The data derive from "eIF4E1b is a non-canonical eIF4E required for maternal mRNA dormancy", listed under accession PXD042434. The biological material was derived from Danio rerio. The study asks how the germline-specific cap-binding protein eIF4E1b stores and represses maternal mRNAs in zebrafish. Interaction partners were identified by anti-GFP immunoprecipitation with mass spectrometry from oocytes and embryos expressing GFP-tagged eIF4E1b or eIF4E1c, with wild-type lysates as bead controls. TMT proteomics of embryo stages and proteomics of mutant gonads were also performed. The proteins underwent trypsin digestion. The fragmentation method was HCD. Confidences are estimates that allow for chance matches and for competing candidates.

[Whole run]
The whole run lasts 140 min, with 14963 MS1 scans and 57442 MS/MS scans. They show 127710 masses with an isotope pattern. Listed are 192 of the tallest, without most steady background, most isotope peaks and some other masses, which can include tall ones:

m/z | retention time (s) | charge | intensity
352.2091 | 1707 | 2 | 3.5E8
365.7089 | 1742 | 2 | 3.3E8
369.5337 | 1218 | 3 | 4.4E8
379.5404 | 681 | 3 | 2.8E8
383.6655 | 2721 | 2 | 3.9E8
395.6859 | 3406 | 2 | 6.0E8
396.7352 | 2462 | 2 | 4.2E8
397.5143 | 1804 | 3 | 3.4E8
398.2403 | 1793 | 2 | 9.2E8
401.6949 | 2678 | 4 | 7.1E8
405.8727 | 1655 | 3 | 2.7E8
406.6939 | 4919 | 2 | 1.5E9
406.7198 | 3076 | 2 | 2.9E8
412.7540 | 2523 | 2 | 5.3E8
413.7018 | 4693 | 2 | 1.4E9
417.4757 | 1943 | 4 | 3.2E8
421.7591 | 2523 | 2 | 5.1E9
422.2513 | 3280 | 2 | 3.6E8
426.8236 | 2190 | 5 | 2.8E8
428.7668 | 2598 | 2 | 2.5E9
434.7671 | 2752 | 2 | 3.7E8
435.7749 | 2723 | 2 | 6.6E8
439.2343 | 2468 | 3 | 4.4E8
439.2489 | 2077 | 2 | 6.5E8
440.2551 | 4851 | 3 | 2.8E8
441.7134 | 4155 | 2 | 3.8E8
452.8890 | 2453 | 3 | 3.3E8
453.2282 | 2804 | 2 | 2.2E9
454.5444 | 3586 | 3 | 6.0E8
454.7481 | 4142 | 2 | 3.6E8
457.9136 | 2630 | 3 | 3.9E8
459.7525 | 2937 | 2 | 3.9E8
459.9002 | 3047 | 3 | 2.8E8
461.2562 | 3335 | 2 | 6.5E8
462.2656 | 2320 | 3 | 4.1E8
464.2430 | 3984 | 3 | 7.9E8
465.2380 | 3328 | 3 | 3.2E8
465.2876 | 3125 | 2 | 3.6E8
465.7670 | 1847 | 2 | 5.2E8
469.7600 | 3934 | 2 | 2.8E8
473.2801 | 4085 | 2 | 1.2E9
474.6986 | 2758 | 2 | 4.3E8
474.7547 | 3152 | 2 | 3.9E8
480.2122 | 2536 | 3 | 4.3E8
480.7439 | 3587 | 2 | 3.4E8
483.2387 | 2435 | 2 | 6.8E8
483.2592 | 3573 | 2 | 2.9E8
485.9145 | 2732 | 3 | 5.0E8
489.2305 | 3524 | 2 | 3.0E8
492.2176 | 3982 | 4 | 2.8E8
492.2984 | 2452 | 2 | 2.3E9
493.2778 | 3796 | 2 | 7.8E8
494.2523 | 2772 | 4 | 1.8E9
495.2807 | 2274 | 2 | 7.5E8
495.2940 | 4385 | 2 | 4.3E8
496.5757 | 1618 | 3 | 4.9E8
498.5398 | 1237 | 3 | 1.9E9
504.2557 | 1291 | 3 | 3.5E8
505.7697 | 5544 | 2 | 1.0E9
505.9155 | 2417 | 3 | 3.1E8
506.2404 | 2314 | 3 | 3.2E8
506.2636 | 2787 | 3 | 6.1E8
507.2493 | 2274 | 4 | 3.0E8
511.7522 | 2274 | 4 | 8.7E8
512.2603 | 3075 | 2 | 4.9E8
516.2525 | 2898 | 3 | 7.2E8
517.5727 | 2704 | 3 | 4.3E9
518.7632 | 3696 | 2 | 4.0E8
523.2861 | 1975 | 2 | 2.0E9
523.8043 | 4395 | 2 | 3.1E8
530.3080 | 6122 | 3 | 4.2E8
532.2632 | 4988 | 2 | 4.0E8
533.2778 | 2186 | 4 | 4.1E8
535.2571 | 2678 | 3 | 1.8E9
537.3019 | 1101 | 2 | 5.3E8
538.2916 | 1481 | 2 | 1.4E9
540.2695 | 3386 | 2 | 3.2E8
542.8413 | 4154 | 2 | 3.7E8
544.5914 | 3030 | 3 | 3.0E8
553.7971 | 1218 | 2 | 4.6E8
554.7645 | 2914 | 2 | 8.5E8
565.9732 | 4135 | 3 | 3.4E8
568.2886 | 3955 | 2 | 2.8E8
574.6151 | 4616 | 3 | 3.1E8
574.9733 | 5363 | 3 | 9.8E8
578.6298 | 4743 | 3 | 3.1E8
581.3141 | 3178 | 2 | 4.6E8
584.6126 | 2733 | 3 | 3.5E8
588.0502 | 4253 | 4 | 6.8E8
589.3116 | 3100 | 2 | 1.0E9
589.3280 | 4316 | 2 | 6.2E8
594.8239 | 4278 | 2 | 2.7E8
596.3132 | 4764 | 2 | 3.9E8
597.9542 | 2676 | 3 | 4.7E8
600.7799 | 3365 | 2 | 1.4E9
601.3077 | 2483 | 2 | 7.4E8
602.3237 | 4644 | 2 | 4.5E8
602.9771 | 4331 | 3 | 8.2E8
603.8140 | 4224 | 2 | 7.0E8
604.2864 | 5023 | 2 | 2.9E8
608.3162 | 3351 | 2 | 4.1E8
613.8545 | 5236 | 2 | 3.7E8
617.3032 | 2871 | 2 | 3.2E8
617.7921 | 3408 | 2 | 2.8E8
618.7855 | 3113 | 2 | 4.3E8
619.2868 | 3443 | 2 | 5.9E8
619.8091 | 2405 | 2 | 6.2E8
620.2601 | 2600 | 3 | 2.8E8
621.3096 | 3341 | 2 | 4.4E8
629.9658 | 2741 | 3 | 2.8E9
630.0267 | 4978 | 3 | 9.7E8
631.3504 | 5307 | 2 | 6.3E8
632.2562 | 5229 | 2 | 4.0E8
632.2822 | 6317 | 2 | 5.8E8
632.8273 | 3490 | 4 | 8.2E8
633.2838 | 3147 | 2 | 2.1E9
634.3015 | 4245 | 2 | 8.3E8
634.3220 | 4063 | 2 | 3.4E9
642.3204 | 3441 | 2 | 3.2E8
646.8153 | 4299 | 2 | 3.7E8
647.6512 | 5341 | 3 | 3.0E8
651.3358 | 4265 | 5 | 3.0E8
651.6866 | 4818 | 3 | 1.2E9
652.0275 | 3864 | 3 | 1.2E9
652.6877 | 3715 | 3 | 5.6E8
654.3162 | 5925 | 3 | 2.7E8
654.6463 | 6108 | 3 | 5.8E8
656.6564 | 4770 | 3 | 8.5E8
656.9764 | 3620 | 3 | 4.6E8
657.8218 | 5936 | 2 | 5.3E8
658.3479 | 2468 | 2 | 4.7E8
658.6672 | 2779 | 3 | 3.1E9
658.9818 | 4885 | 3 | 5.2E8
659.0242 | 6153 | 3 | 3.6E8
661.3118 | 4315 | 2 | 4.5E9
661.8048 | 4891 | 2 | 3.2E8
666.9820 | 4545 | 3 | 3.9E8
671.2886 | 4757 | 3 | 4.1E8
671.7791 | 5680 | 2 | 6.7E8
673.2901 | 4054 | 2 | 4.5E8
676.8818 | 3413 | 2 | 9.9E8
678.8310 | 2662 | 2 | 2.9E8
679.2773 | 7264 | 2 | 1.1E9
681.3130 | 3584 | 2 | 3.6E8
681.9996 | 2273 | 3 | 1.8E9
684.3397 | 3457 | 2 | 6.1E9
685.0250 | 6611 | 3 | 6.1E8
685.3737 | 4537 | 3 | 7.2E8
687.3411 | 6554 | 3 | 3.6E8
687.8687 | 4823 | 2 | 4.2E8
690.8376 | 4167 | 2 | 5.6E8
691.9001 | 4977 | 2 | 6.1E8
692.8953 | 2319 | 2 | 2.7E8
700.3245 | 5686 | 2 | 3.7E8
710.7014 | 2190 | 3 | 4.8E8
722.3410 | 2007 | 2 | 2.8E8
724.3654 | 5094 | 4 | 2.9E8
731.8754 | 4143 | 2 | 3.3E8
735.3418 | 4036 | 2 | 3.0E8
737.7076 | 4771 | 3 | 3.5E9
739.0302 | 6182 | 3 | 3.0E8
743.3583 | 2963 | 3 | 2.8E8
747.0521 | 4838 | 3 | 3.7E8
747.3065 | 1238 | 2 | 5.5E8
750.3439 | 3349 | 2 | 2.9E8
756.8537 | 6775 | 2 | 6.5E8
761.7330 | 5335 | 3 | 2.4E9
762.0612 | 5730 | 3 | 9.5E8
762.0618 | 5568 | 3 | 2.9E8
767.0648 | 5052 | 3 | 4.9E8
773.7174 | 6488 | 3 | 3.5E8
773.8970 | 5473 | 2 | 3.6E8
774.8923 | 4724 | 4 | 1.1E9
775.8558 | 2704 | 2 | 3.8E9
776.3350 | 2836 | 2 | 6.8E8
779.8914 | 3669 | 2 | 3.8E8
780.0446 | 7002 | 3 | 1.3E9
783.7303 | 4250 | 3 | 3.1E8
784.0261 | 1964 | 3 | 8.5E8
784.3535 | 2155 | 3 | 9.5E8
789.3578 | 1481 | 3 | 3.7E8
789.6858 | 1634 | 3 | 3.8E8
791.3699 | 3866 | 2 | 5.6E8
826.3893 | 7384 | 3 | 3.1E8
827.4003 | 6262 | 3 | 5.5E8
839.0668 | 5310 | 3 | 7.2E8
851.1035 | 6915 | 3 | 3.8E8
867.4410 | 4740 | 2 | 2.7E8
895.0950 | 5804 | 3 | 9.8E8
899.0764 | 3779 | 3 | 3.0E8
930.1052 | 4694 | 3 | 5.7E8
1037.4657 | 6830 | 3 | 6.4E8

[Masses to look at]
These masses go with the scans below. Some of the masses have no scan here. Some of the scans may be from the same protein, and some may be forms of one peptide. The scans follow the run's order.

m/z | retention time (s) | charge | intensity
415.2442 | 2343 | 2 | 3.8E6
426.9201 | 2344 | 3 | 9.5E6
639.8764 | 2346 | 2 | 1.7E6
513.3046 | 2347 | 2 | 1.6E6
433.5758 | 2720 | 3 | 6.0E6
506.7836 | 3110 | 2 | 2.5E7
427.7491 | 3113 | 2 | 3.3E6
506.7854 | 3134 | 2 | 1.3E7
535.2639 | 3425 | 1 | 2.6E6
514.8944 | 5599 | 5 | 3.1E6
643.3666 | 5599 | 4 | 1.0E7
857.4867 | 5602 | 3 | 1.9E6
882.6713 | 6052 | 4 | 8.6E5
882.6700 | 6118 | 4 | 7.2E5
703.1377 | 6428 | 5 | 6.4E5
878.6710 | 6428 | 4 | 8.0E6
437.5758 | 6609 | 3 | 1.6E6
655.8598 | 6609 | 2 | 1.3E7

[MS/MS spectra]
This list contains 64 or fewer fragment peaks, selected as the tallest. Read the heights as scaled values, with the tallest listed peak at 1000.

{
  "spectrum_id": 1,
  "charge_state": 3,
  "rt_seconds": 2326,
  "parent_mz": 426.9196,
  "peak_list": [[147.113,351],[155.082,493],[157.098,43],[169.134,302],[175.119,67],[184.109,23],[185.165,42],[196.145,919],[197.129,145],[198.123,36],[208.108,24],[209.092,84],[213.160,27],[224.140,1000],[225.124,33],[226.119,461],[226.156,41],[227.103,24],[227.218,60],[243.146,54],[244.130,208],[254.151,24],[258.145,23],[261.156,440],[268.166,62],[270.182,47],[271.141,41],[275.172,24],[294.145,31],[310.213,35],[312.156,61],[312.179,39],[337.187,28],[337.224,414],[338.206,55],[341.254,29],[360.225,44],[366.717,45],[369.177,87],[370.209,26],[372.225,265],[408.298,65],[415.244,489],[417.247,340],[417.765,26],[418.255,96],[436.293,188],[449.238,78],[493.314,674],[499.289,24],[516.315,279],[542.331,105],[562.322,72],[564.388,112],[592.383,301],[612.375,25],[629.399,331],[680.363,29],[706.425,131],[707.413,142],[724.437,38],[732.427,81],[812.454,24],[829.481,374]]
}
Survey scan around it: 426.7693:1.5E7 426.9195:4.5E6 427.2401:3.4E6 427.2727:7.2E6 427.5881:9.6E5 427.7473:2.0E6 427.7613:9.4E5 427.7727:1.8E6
What each peak is: {"y1+": 175.119, "y2+": 312.179, "y3+": 449.238, "y3++": 225.124, "y4+": 562.322, "y5++": 338.206, "y6+": 732.427, "y6++": 366.717, "y7+": 829.481, "y7++": 415.244, "b2+": 155.082, "b3+": 254.151, "y7-NH3+": 812.454, "a3+": 226.156}
Peptide candidates:
- GPVPVPGLIHHR, 99%
From: Eukaryotic translation initiation factor 4E transporter isoform X1 (eif4enif1, A0AC58JRD3)

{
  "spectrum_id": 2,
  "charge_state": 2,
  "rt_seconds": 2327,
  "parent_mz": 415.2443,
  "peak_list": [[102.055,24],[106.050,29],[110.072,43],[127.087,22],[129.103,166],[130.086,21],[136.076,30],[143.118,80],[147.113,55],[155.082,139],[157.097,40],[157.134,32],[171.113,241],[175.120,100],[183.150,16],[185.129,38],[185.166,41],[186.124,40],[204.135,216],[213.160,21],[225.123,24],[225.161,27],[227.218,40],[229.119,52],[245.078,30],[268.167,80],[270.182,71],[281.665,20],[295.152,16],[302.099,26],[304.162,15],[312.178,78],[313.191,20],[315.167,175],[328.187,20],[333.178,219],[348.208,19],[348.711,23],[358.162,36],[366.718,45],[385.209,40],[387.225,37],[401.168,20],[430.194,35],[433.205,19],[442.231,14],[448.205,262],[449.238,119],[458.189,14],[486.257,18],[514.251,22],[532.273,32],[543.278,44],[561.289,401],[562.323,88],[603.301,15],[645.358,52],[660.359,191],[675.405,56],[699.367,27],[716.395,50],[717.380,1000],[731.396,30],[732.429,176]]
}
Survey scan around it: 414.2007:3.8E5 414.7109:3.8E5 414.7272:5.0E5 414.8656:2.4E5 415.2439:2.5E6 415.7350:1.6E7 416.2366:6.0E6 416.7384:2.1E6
Against scan 1, this peptide measures about 449.26 Da lighter. The two peak together, so the shorter may have broken off the longer in the ion source. The peaks in common include that scan's y1+, y2+, y3+, y4+, y6+ and y6++.
What each peak is: {"y1+": 175.120, "y2+": 312.178, "y3+": 449.238, "y4+": 562.323, "y4++": 281.665, "y5+": 675.405, "y6+": 732.429, "y6++": 366.718, "b2+": 155.082, "b3+": 268.167, "b6++": 328.187, "y2-NH3+": 295.152, "a2+": 127.087, "Imm-H": 110.072}
Peptide candidates:
- PGLIHHR, 99%
From: Eukaryotic translation initiation factor 4E transporter isoform X1 (eif4enif1, A0AC58JRD3)

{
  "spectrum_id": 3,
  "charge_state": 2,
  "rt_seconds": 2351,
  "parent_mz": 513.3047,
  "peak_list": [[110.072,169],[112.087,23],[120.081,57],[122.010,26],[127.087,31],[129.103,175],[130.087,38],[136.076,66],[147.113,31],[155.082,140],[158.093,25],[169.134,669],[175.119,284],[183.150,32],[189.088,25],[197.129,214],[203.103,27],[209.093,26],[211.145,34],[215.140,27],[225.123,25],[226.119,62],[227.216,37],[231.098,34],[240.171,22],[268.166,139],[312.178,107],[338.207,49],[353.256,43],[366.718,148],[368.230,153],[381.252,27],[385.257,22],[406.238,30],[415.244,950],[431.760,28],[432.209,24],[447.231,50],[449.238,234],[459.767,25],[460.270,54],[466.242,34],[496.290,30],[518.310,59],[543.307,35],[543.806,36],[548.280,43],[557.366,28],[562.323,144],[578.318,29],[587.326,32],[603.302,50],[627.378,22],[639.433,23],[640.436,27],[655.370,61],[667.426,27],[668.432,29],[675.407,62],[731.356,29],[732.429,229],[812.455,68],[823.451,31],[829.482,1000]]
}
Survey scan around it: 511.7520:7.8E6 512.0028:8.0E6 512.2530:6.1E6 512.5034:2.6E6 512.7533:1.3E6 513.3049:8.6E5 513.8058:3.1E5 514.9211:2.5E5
Against scan 2, the neutral mass is about 196.12 Da heavier. Recurring here: that scan's y1+, y2+, y3+, y4+, y5+, y6+ and y6++.
What each peak is: {"y1+": 175.119, "y2+": 312.178, "y3+": 449.238, "y4+": 562.323, "y5+": 675.407, "y5++": 338.207, "y6+": 732.429, "y6++": 366.718, "y7+": 829.482, "y7++": 415.244, "b2+": 197.129, "y1-NH3+": 158.093, "y3-NH3+": 432.209, "y7-NH3+": 812.455, "a2+": 169.134, "int(PG-CO)": 127.087, "int(PG)": 155.082, "int(PGL)": 268.166, "int(PGLI)": 381.252, "int(PGLIH)": 518.310, "int(PGLIHH)": 655.370, "Imm-H": 110.072, "Imm-R-NH3": 112.087}
Peptide candidates:
- PVPGLIHHR, 99%
From: Eukaryotic translation initiation factor 4E transporter isoform X1 (eif4enif1, A0AC58JRD3)

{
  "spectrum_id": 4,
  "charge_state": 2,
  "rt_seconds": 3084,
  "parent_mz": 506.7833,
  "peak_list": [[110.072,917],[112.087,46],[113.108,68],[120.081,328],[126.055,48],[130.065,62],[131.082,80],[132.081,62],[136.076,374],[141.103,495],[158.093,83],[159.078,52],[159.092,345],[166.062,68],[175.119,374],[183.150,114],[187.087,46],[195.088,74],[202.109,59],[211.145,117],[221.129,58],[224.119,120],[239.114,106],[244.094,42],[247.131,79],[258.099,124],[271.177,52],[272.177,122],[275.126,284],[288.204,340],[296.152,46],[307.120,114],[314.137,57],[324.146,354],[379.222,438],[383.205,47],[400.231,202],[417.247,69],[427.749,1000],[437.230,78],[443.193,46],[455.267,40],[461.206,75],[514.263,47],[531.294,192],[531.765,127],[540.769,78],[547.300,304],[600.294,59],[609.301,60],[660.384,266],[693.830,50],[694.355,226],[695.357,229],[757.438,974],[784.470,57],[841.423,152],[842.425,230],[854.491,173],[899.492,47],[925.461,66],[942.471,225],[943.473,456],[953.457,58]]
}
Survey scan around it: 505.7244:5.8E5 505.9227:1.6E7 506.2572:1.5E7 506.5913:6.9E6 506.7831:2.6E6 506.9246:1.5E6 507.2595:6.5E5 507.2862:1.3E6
What each peak is: {"y1+": 175.119, "y3+": 400.231, "y4+": 547.300, "y5+": 660.384, "y6+": 757.438, "y6++": 379.222, "y7+": 854.491, "y7++": 427.749, "b2+": 159.078, "y1-NH3+": 158.093, "y3-NH3+": 383.205, "a2+": 131.082, "int(PPLF)": 455.267, "Imm-R-NH3": 112.087, "Imm-F": 120.081}
Peptide candidates:
- ASPPLFPQR, 99%
From: Eukaryotic translation initiation factor 4E transporter isoform X1 (eif4enif1, A0AC58JRD3)

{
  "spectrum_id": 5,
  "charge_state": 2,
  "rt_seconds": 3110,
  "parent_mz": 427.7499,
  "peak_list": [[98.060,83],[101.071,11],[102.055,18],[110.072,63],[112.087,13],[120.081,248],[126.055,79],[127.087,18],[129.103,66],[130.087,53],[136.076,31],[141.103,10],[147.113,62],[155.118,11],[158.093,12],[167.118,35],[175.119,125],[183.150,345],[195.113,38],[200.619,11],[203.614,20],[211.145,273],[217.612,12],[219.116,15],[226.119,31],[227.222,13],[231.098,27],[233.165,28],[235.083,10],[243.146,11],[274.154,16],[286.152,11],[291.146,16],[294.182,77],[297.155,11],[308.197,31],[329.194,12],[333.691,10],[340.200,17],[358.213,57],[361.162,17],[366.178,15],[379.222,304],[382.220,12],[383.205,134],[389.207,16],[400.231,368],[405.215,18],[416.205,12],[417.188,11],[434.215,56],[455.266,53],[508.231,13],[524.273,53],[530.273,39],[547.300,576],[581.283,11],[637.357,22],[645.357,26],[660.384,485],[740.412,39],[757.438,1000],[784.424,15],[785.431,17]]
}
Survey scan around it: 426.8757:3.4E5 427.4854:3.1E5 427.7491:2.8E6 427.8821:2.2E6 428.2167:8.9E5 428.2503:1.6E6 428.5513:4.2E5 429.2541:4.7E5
Relative to scan 4, this peptide measures about 158.07 Da lighter. Shared peaks include that scan's y1+, y3+, y4+, y5+, y6+ and y6++.
What each peak is: {"y1+": 175.119, "y3+": 400.231, "y4+": 547.300, "y4++": 274.154, "y5+": 660.384, "y6+": 757.438, "y6++": 379.222, "b2+": 195.113, "b3+": 308.197, "b4+": 455.266, "y1-NH3+": 158.093, "y2-NH3+": 286.152, "y3-H2O+": 382.220, "y3-NH3+": 383.205, "y4-NH3+": 530.273, "y6-NH3+": 740.412, "a2+": 167.118, "int(PL-CO)": 183.150, "int(PL)": 211.145, "int(PQ)": 226.119, "int(PLF)": 358.213, "Imm-Q": 101.071, "Imm-R-NH3": 112.087, "Imm-F": 120.081}
Peptide candidates:
- PPLFPQR, 99%
From: Eukaryotic translation initiation factor 4E transporter isoform X1 (eif4enif1, A0AC58JRD3)

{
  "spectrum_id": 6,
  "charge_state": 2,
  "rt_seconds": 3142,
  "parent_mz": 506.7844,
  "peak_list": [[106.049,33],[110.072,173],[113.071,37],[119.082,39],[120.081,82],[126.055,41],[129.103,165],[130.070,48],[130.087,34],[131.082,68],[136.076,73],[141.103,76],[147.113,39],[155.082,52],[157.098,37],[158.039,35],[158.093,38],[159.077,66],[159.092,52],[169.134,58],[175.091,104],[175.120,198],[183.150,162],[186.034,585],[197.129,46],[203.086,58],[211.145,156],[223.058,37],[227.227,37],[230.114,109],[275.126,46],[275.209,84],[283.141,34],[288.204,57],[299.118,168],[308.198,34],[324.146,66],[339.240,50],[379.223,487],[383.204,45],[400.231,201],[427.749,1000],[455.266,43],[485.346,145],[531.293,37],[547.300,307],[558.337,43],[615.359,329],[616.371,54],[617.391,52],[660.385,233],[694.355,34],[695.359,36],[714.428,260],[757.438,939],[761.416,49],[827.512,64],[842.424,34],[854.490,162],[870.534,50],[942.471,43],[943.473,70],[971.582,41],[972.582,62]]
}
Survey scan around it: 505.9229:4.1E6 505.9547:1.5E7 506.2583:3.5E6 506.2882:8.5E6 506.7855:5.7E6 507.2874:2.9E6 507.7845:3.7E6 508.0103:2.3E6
Same precursor as scan 4. Shared peaks include that scan's y1+, y3+, y4+, y5+, y6+, y6++, y7+ and y7++.
What each peak is: {"y1+": 175.120, "y3+": 400.231, "y4+": 547.300, "y5+": 660.385, "y6+": 757.438, "y6++": 379.223, "y7+": 854.490, "y7++": 427.749, "b2+": 159.077, "y1-NH3+": 158.093, "y3-NH3+": 383.204, "a2+": 131.082, "int(PL-CO)": 183.150, "int(PL)": 211.145, "int(PPL)": 308.198, "int(PPLF)": 455.266, "Imm-F": 120.081}
Peptide candidates:
- ASPPLFPQR, 99%
From: Eukaryotic translation initiation factor 4E transporter isoform X1 (eif4enif1, A0AC58JRD3)

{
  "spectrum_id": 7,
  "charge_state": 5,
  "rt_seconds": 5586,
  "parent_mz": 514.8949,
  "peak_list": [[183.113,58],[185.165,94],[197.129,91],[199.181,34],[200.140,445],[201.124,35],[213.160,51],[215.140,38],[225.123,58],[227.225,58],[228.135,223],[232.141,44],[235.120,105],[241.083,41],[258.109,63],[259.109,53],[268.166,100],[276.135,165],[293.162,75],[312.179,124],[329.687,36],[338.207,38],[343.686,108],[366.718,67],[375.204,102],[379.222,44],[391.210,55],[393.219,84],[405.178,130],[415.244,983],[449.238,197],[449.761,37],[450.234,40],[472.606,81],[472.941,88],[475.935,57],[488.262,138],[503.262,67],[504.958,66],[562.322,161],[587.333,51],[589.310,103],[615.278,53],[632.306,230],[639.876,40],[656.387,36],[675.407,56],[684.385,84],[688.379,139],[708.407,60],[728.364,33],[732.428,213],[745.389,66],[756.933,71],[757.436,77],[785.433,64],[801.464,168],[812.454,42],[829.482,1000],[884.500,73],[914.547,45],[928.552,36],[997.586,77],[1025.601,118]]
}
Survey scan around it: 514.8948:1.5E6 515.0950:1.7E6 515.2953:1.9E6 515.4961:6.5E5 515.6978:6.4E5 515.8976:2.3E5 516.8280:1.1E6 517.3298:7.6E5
Compared with scan 1, this peptide measures about 1291.70 Da heavier. Recurring here: scan 1's y3+, y3++, y4+, y5++, y6+, y6++, y7+ and y7++.
What each peak is: {"y2+": 312.179, "y3+": 449.238, "y3++": 225.123, "y4+": 562.322, "y5+": 675.407, "y5++": 338.207, "y6+": 732.428, "y6++": 366.718, "y7+": 829.482, "y7++": 415.244, "y8+": 928.552, "y9+": 1025.601, "y12++": 639.876, "y13++": 708.407, "y13+++": 472.606, "y14++": 756.933, "y14+++": 504.958, "b2+": 228.135, "b3+": 375.204, "b4+": 503.262, "b5+": 632.306, "b6+": 745.389, "y7-NH3+": 812.454, "b5-NH3+": 615.278, "b6-NH3+": 728.364, "a2+": 200.140, "int(VT-H2O)": 183.113, "int(LV-CO)": 185.165, "int(PV)": 197.129, "int(VT)": 201.124, "int(LV)": 213.160, "int(PH)": 235.120, "int(QE)": 258.109, "int(PGL)": 268.166, "int(FQ)": 276.135, "int(HGPV)": 391.210, "int(FQE)": 405.178, "int(PHGPV)": 488.262, "y13+++ isotope": 472.941, "y14++ isotope": 757.436}
Peptide candidates:
- NIFQELLVTPHGPVPVPGLIHHR, 99%
From: Eukaryotic translation initiation factor 4E transporter isoform X1 (eif4enif1, A0AC58JRD3)

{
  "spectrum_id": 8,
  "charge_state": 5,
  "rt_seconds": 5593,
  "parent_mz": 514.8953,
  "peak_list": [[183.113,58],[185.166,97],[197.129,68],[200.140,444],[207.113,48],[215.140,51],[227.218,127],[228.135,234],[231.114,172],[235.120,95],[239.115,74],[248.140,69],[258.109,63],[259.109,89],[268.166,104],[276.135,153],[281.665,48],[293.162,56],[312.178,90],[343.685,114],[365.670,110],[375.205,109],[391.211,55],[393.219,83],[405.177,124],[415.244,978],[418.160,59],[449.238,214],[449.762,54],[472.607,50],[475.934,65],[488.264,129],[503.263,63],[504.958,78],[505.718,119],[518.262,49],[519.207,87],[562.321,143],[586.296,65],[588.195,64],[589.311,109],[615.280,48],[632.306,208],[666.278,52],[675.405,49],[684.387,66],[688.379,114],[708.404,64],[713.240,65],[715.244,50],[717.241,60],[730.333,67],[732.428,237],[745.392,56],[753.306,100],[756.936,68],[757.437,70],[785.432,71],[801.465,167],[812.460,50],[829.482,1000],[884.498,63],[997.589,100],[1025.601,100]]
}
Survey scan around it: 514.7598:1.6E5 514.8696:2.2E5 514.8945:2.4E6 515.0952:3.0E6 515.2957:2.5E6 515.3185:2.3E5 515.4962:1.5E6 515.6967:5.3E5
Same precursor as scan 7 and at about the same time. Recurring here: that scan's y6+, y7+, y7++, y9+, y13++, y13+++, y14++ and y14+++.
What each peak is: {"y2+": 312.178, "y3+": 449.238, "y4+": 562.321, "y4++": 281.665, "y5+": 675.405, "y6+": 732.428, "y7+": 829.482, "y7++": 415.244, "y9+": 1025.601, "y13++": 708.404, "y13+++": 472.607, "y14++": 756.936, "y14+++": 504.958, "b2+": 228.135, "b3+": 375.205, "b4+": 503.263, "b5+": 632.306, "b6+": 745.392, "y7-NH3+": 812.460, "b5-NH3+": 615.280, "a2+": 200.140, "int(PV)": 197.129, "int(PH)": 235.120, "int(FQ-CO)": 248.140, "int(QE)": 258.109, "int(PGL)": 268.166, "int(FQ)": 276.135, "int(HGPV)": 391.211, "int(FQE)": 405.177, "int(PHGPV)": 488.264, "int(IFQE)": 518.262, "y14++ isotope": 757.437}
Peptide candidates:
- NIFQELLVTPHGPVPVPGLIHHR, 99%
From: Eukaryotic translation initiation factor 4E transporter isoform X1 (eif4enif1, A0AC58JRD3)

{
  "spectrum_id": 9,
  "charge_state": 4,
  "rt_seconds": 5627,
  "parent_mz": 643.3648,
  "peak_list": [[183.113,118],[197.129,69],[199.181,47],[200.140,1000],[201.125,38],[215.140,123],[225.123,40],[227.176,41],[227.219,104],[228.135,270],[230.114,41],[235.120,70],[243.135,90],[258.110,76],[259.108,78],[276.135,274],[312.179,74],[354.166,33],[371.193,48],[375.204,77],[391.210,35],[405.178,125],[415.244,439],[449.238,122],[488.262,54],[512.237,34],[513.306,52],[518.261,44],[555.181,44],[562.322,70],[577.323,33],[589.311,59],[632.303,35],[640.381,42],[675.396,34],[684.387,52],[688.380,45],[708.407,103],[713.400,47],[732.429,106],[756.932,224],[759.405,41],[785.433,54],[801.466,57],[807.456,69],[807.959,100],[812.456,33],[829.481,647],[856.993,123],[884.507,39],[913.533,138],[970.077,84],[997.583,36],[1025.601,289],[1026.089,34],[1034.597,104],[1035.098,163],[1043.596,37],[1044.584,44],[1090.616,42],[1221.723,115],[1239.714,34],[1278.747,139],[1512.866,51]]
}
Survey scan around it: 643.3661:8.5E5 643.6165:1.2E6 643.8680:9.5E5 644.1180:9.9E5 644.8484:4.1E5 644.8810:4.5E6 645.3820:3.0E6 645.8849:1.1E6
The same neutral mass as scan 7, at another charge. Recurring here: that scan's y3++, y4+, y6+, y7+, y7++, y9+, y13++ and y14++.
What each peak is: {"y2+": 312.179, "y3+": 449.238, "y3++": 225.123, "y4+": 562.322, "y6+": 732.429, "y7+": 829.481, "y7++": 415.244, "y9+": 1025.601, "y9++": 513.306, "y11+": 1221.723, "y12+": 1278.747, "y13++": 708.407, "y14+": 1512.866, "y14++": 756.932, "y15++": 807.456, "y16++": 856.993, "y17++": 913.533, "y18++": 970.077, "y19++": 1034.597, "b2+": 228.135, "b3+": 375.204, "b5+": 632.303, "y7-NH3+": 812.456, "y19-NH3++": 1026.089, "a2+": 200.140, "int(VT-H2O)": 183.113, "int(PV)": 197.129, "int(LL-CO)": 199.181, "int(VT)": 201.125, "int(EL-CO)": 215.140, "int(LL)": 227.176, "int(QE-CO)": 230.114, "int(PH)": 235.120, "int(EL)": 243.135, "int(QE)": 258.110, "int(FQ)": 276.135, "int(QEL)": 371.193, "int(HGPV)": 391.210, "int(FQE)": 405.178, "int(PHGPV)": 488.262, "int(IFQE)": 518.261, "y15++ isotope": 807.959, "y19++ isotope": 1035.098}
Peptide candidates:
- NIFQELLVTPHGPVPVPGLIHHR, 99%
From: Eukaryotic translation initiation factor 4E transporter isoform X1 (eif4enif1, A0AC58JRD3)

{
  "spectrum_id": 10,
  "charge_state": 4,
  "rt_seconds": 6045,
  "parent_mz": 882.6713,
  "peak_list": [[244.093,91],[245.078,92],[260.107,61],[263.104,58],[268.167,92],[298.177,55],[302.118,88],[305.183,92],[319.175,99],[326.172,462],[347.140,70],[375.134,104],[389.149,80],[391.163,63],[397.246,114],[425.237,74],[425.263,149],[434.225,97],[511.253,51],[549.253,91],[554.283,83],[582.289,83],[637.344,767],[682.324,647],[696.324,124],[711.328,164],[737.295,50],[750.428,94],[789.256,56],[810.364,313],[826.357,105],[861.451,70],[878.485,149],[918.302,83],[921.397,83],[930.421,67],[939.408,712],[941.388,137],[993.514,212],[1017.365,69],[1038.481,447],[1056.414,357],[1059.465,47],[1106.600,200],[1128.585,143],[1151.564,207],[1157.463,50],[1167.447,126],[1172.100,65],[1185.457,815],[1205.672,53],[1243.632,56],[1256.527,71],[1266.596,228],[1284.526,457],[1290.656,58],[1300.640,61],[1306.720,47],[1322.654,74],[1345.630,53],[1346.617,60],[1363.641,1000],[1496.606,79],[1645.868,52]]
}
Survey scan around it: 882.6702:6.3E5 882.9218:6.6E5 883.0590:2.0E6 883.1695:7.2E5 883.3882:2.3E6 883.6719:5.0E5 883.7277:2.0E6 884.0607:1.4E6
What each peak is: {"y3+": 425.263, "y5+": 637.344, "y5++": 319.175, "y6+": 750.428, "y7+": 878.485, "y8+": 993.514, "y9+": 1106.600, "y10+": 1205.672, "y11+": 1306.720, "y15+": 1645.868, "y21++": 1128.585, "y22++": 1172.100, "y25++": 1322.654, "b3+": 347.140, "b6+": 737.295, "y25-CH4SO++": 1290.656, "int(PGM(+15.99))": 302.118, "int(IPD)": 326.172, "int(MQD)": 375.134, "int(PGM(+15.99)S)": 389.149, "int(QDF)": 391.163}
Peptide candidates:
- SQMQDFFPGM(+15.99)SPATGFHGGPQTVLDQIPDLHR, 90%
From: Eukaryotic translation initiation factor 4E transporter isoform X1 (eif4enif1, A0AC58JRD3)
Probably mixed in: APVAGGEEDDDEVPDLVENFDEASK (3+, m/z 883.06): b3+ 268.167, y3+ 305.183, y4+ 434.225, y5+ 549.253, b7+ 582.289, y6+ 696.324, y7+ 810.364, b9+ 826.357, y8+ 939.408, b10+ 941.388, y9+ 1038.481, b11+ 1056.414, y10+ 1151.564, b12+ 1185.457, y11+ 1266.596, b13+ 1284.526, y12+ 1363.641, b15+ 1496.606

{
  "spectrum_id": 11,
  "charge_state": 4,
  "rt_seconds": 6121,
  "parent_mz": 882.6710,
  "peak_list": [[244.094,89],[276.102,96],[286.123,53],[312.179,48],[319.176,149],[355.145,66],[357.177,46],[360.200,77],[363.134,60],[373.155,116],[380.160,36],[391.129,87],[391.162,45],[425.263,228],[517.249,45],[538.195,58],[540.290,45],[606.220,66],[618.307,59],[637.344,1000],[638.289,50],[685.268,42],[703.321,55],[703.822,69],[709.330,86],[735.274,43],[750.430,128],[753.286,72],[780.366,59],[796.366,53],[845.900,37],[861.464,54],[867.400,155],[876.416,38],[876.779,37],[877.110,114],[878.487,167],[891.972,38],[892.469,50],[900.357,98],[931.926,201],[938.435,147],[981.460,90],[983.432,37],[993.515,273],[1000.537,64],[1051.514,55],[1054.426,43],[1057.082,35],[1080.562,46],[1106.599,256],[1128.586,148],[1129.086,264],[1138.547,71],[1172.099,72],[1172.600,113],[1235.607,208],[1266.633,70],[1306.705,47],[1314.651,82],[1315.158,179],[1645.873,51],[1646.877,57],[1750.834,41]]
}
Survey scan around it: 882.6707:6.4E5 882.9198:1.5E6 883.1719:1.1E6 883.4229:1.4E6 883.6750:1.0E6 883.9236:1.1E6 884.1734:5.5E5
The same precursor as scan 10. A modification may sit on another residue here, which would move the fragments between the two sites. Recurring here: that scan's y6+, y7+, y8+, y9+, y11+, y15+, y21++ and y22++.
What each peak is: {"y2+": 312.179, "y3+": 425.263, "y4+": 540.290, "y5+": 637.344, "y5++": 319.176, "y6+": 750.430, "y7+": 878.487, "y8+": 993.515, "y9+": 1106.599, "y11+": 1306.705, "y15+": 1645.873, "y16++": 891.972, "y21++": 1128.586, "y22++": 1172.099, "y25++": 1314.651, "y25+++": 876.779, "b3+": 363.134, "b5+": 606.220, "b6+": 753.286, "b7+": 900.357, "b9+": 1054.426, "y7-NH3+": 861.464, "b6-H2O+": 735.274, "int(QD)": 244.094, "int(QM(+15.99))": 276.102, "int(PGM)": 286.123, "int(LDQ)": 357.177, "int(PGMS)": 373.155, "int(M(+15.99)QD)": 391.129, "int(QDF)": 391.162, "int(M(+15.99)QDF)": 538.195, "y16++ isotope": 892.469, "y21++ isotope": 1129.086, "y22++ isotope": 1172.600, "y25++ isotope": 1315.158, "y15+ isotope": 1646.877}
Peptide candidates:
- SQM(+15.99)QDFFPGMSPATGFHGGPQTVLDQIPDLHR, 99%
From: Eukaryotic translation initiation factor 4E transporter isoform X1 (eif4enif1, A0AC58JRD3)

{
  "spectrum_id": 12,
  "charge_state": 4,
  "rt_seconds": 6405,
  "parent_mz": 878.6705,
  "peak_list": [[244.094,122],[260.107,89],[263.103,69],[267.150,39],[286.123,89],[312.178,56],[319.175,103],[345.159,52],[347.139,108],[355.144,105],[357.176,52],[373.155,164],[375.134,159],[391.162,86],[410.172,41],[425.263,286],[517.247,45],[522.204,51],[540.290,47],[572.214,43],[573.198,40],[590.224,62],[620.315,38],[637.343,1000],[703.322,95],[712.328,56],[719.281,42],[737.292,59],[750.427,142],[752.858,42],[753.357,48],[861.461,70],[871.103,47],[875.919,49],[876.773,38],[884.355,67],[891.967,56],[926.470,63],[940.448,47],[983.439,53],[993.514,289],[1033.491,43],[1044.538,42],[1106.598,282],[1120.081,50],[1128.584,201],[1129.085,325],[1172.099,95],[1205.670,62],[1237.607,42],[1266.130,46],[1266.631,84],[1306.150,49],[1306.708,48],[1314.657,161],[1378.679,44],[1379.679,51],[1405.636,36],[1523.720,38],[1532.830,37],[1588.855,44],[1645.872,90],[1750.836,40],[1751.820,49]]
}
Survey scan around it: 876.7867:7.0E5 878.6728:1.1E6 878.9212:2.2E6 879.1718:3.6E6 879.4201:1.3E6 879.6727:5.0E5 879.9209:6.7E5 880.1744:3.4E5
Relative to scan 11, the neutral mass is about 16.00 Da lighter. The peaks in common include that scan's y9+, y11+, y15+, y16++, y21++, y22++, y25++ and y25+++. Moved by the same mass: scan 11's b3+ to 347.139, b5+ to 590.224, b6+ to 737.292, b7+ to 884.355.
What each peak is: {"y2+": 312.178, "y3+": 425.263, "y4+": 540.290, "y5+": 637.343, "y5++": 319.175, "y6+": 750.427, "y8+": 993.514, "y9+": 1106.598, "y10+": 1205.670, "y11+": 1306.708, "y14+": 1588.855, "y15+": 1645.872, "y16++": 891.967, "y19++": 1044.538, "y21++": 1128.584, "y22++": 1172.099, "y24++": 1266.130, "y25++": 1314.657, "y25+++": 876.773, "b3+": 347.139, "b5+": 590.224, "b6+": 737.292, "b7+": 884.355, "y5-NH3+": 620.315, "y7-NH3+": 861.461, "y25-NH3++": 1306.150, "y26-NH3++": 1379.679, "b5-H2O+": 572.214, "b5-NH3+": 573.198, "b6-H2O+": 719.281, "int(QD)": 244.094, "int(QM)": 260.107, "int(DF)": 263.103, "int(PGM)": 286.123, "int(LDQ)": 357.176, "int(PGMS)": 373.155, "int(MQD)": 375.134, "int(QDF)": 391.162, "int(DFF)": 410.172, "int(MQDF)": 522.204, "y21++ isotope": 1129.085, "y24++ isotope": 1266.631}
Peptide candidates:
- SQMQDFFPGMSPATGFHGGPQTVLDQIPDLHR, 99%
From: Eukaryotic translation initiation factor 4E transporter isoform X1 (eif4enif1, A0AC58JRD3)

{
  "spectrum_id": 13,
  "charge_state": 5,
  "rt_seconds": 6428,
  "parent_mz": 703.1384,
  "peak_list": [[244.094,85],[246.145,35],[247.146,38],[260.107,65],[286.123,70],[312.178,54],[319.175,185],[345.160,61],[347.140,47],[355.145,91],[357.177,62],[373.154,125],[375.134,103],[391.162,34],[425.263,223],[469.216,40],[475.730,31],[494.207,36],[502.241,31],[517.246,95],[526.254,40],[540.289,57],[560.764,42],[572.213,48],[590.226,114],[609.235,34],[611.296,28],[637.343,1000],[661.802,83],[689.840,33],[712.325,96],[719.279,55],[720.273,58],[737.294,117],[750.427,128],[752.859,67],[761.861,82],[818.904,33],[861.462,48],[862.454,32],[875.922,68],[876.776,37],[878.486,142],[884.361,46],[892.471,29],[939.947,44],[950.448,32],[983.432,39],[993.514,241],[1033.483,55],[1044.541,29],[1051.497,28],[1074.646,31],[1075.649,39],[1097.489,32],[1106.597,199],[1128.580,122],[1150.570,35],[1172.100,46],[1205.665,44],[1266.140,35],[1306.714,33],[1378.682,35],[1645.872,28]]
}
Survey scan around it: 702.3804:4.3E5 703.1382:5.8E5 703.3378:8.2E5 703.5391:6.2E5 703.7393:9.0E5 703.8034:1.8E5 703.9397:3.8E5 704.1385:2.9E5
Same neutral mass as scan 12, in a different charge state and at about the same time. The peaks in common include scan 12's y10+, y11+, y15+, y19++, y21++, y22++, y24++ and y25+++.
What each peak is: {"y2+": 312.178, "y3+": 425.263, "y4+": 540.289, "y5+": 637.343, "y5++": 319.175, "y6+": 750.427, "y7+": 878.486, "y8+": 993.514, "y9+": 1106.597, "y10+": 1205.665, "y11+": 1306.714, "y15+": 1645.872, "y19++": 1044.541, "y21++": 1128.580, "y22++": 1172.100, "y24++": 1266.140, "y25+++": 876.776, "b3+": 347.140, "b5+": 590.226, "b6+": 737.294, "b7+": 884.361, "y7-NH3+": 861.462, "b5-H2O+": 572.213, "b6-H2O+": 719.279, "b6-NH3+": 720.273, "int(QD)": 244.094, "int(QM)": 260.107, "int(PGM)": 286.123, "int(LDQ)": 357.177, "int(PGMS)": 373.154, "int(MQD)": 375.134, "int(QDF)": 391.162, "int(PATGFH)": 611.296}
Peptide candidates:
- SQMQDFFPGMSPATGFHGGPQTVLDQIPDLHR, 99%
From: Eukaryotic translation initiation factor 4E transporter isoform X1 (eif4enif1, A0AC58JRD3)

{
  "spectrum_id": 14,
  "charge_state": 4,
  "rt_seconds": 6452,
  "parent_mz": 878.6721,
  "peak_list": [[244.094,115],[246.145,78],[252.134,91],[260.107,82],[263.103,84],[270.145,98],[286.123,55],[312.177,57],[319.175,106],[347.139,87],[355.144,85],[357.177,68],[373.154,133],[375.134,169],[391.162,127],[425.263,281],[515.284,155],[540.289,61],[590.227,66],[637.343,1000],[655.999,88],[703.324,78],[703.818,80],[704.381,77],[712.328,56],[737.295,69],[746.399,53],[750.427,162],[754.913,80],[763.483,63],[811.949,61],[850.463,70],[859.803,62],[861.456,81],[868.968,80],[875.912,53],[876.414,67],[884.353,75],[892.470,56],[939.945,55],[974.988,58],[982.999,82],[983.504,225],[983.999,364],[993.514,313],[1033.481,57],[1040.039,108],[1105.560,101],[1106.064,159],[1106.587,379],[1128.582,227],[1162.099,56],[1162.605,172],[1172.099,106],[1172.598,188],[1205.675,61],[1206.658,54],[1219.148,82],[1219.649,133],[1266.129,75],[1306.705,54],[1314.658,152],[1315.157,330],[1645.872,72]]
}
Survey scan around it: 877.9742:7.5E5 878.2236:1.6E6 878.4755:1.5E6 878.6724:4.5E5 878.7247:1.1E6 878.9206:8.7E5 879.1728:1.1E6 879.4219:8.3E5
Same neutral mass as scan 13, in a different charge state and at about the same time. Recurring here: that scan's y8+, y9+, y10+, y11+, y15+, y21++, y22++ and y24++.
What each peak is: {"y2+": 312.177, "y3+": 425.263, "y4+": 540.289, "y5+": 637.343, "y5++": 319.175, "y6+": 750.427, "y8+": 993.514, "y9+": 1106.587, "y10+": 1205.675, "y11+": 1306.705, "y15+": 1645.872, "y21++": 1128.582, "y22++": 1172.099, "y24++": 1266.129, "y25++": 1314.658, "b3+": 347.139, "b5+": 590.227, "b6+": 737.295, "b7+": 884.353, "y7-NH3+": 861.456, "int(QD)": 244.094, "int(PAT-H2O)": 252.134, "int(QM)": 260.107, "int(DF)": 263.103, "int(PAT)": 270.145, "int(PGM)": 286.123, "int(LDQ)": 357.177, "int(PGMS)": 373.154, "int(MQD)": 375.134, "int(QDF)": 391.162, "y22++ isotope": 1172.598, "y25++ isotope": 1315.157}
Peptide candidates:
- SQMQDFFPGMSPATGFHGGPQTVLDQIPDLHR, 99%
From: Eukaryotic translation initiation factor 4E transporter isoform X1 (eif4enif1, A0AC58JRD3)

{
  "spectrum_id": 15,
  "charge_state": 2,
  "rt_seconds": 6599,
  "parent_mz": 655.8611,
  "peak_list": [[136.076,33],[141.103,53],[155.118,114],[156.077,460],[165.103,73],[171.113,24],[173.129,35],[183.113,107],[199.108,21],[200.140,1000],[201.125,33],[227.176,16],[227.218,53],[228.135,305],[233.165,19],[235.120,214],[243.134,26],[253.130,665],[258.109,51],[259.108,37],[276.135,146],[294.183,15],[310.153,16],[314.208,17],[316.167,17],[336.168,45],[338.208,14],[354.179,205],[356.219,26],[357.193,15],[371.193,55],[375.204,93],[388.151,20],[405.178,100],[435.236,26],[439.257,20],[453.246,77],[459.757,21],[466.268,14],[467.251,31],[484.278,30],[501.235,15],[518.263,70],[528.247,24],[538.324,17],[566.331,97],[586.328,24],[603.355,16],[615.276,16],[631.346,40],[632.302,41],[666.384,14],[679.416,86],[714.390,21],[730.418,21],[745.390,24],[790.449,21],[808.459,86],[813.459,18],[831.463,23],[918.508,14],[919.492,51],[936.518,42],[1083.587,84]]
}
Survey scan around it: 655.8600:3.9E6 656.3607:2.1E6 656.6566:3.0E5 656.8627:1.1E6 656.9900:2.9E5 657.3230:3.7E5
Relative to scan 9, this peptide measures about 1259.72 Da lighter. Recurring here: that scan's b2+, b3+ and b5+.
What each peak is: {"y1+": 156.077, "y2+": 253.130, "y3+": 354.179, "y4+": 453.246, "y5+": 566.331, "y6+": 679.416, "y7+": 808.459, "y8+": 936.518, "y9+": 1083.587, "b2+": 228.135, "b3+": 375.204, "b5+": 632.302, "b6+": 745.390, "y2-H2O+": 235.120, "y3-H2O+": 336.168, "y4-H2O+": 435.236, "y7-H2O+": 790.449, "y8-H2O+": 918.508, "y8-NH3+": 919.492, "y8-H2O++": 459.757, "b3-H2O+": 357.193, "b5-NH3+": 615.276, "a2+": 200.140, "int(TP-CO)": 171.113, "int(VT-CO)": 173.129, "int(VT-H2O)": 183.113, "int(TP)": 199.108, "int(VT)": 201.125, "int(LL)": 227.176, "int(EL)": 243.134, "int(QE)": 258.109, "int(FQ)": 276.135, "int(LVT)": 314.208, "int(ELL-H2O)": 338.208, "int(ELL)": 356.219, "int(QEL)": 371.193, "int(FQE)": 405.178, "int(QELL)": 484.278, "int(IFQE)": 518.263}
Peptide candidates:
- NIFQELLVTPH, 99%
From: Eukaryotic translation initiation factor 4E transporter isoform X1 (eif4enif1, A0AC58JRD3)

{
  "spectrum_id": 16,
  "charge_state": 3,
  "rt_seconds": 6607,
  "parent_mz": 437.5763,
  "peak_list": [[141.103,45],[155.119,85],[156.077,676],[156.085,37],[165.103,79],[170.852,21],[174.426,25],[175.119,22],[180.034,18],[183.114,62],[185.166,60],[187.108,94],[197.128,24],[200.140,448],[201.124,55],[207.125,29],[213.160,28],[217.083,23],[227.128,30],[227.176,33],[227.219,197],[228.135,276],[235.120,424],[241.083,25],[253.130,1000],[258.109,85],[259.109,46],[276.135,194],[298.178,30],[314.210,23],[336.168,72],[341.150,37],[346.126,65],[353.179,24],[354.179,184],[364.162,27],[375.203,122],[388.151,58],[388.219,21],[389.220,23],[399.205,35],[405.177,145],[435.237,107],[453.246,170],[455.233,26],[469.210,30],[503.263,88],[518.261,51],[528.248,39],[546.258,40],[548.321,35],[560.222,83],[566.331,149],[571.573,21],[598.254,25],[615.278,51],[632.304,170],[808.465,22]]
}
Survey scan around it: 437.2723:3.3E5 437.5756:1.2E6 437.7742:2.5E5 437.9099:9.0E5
Same neutral mass as scan 15, at another charge and at about the same time. The peaks in common include scan 15's b3+, b5+, y1+, y2+, y3+, y4+, y5+ and y7+.
What each peak is: {"y1+": 156.077, "y2+": 253.130, "y3+": 354.179, "y4+": 453.246, "y4++": 227.128, "y5+": 566.331, "y7+": 808.465, "b2+": 228.135, "b3+": 375.203, "b4+": 503.263, "b5+": 632.304, "y2-H2O+": 235.120, "y3-H2O+": 336.168, "y4-H2O+": 435.237, "y5-H2O+": 548.321, "b5-NH3+": 615.278, "a2+": 200.140, "int(VT-H2O)": 183.114, "int(LV-CO)": 185.166, "int(VT)": 201.124, "int(LV)": 213.160, "int(LL)": 227.176, "int(QE)": 258.109, "int(FQ)": 276.135, "int(VTP)": 298.178, "int(LVT)": 314.210, "int(IFQ)": 389.220, "int(FQE)": 405.177, "int(IFQE)": 518.261}
Peptide candidates:
- NIFQELLVTPH, 99%
From: Eukaryotic translation initiation factor 4E transporter isoform X1 (eif4enif1, A0AC58JRD3)

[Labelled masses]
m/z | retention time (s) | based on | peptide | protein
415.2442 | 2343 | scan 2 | PGLIHHR | eif4enif1
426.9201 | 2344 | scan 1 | GPVPVPGLIHHR | eif4enif1
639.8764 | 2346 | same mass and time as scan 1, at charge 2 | GPVPVPGLIHHR | eif4enif1
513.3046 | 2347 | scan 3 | PVPGLIHHR | eif4enif1
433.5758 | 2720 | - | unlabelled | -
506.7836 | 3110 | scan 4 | ASPPLFPQR | eif4enif1
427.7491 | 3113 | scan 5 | PPLFPQR | eif4enif1
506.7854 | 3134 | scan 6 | ASPPLFPQR | eif4enif1
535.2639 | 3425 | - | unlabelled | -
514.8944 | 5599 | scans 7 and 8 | NIFQELLVTPHGPVPVPGLIHHR | eif4enif1
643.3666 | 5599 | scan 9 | NIFQELLVTPHGPVPVPGLIHHR | eif4enif1
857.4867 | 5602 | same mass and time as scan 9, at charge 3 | NIFQELLVTPHGPVPVPGLIHHR | eif4enif1
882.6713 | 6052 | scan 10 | SQMQDFFPGM(+15.99)SPATGFHGGPQTVLDQIPDLHR | eif4enif1
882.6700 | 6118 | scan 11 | SQM(+15.99)QDFFPGMSPATGFHGGPQTVLDQIPDLHR | eif4enif1
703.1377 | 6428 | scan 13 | SQMQDFFPGMSPATGFHGGPQTVLDQIPDLHR | eif4enif1
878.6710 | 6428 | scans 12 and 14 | SQMQDFFPGMSPATGFHGGPQTVLDQIPDLHR | eif4enif1
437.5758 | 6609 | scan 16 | NIFQELLVTPH | eif4enif1
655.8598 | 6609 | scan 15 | NIFQELLVTPH | eif4enif1

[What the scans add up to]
- Scans 1, 2, 3, 4, 5, 6, 7, 8, 9, 10, 11, 12, 13, 14, 15 and 16: 8 peptides of Eukaryotic translation initiation factor 4E transporter isoform X1 (eif4enif1, A0AC58JRD3). These scans cover residues 527-590 of its 944 residues.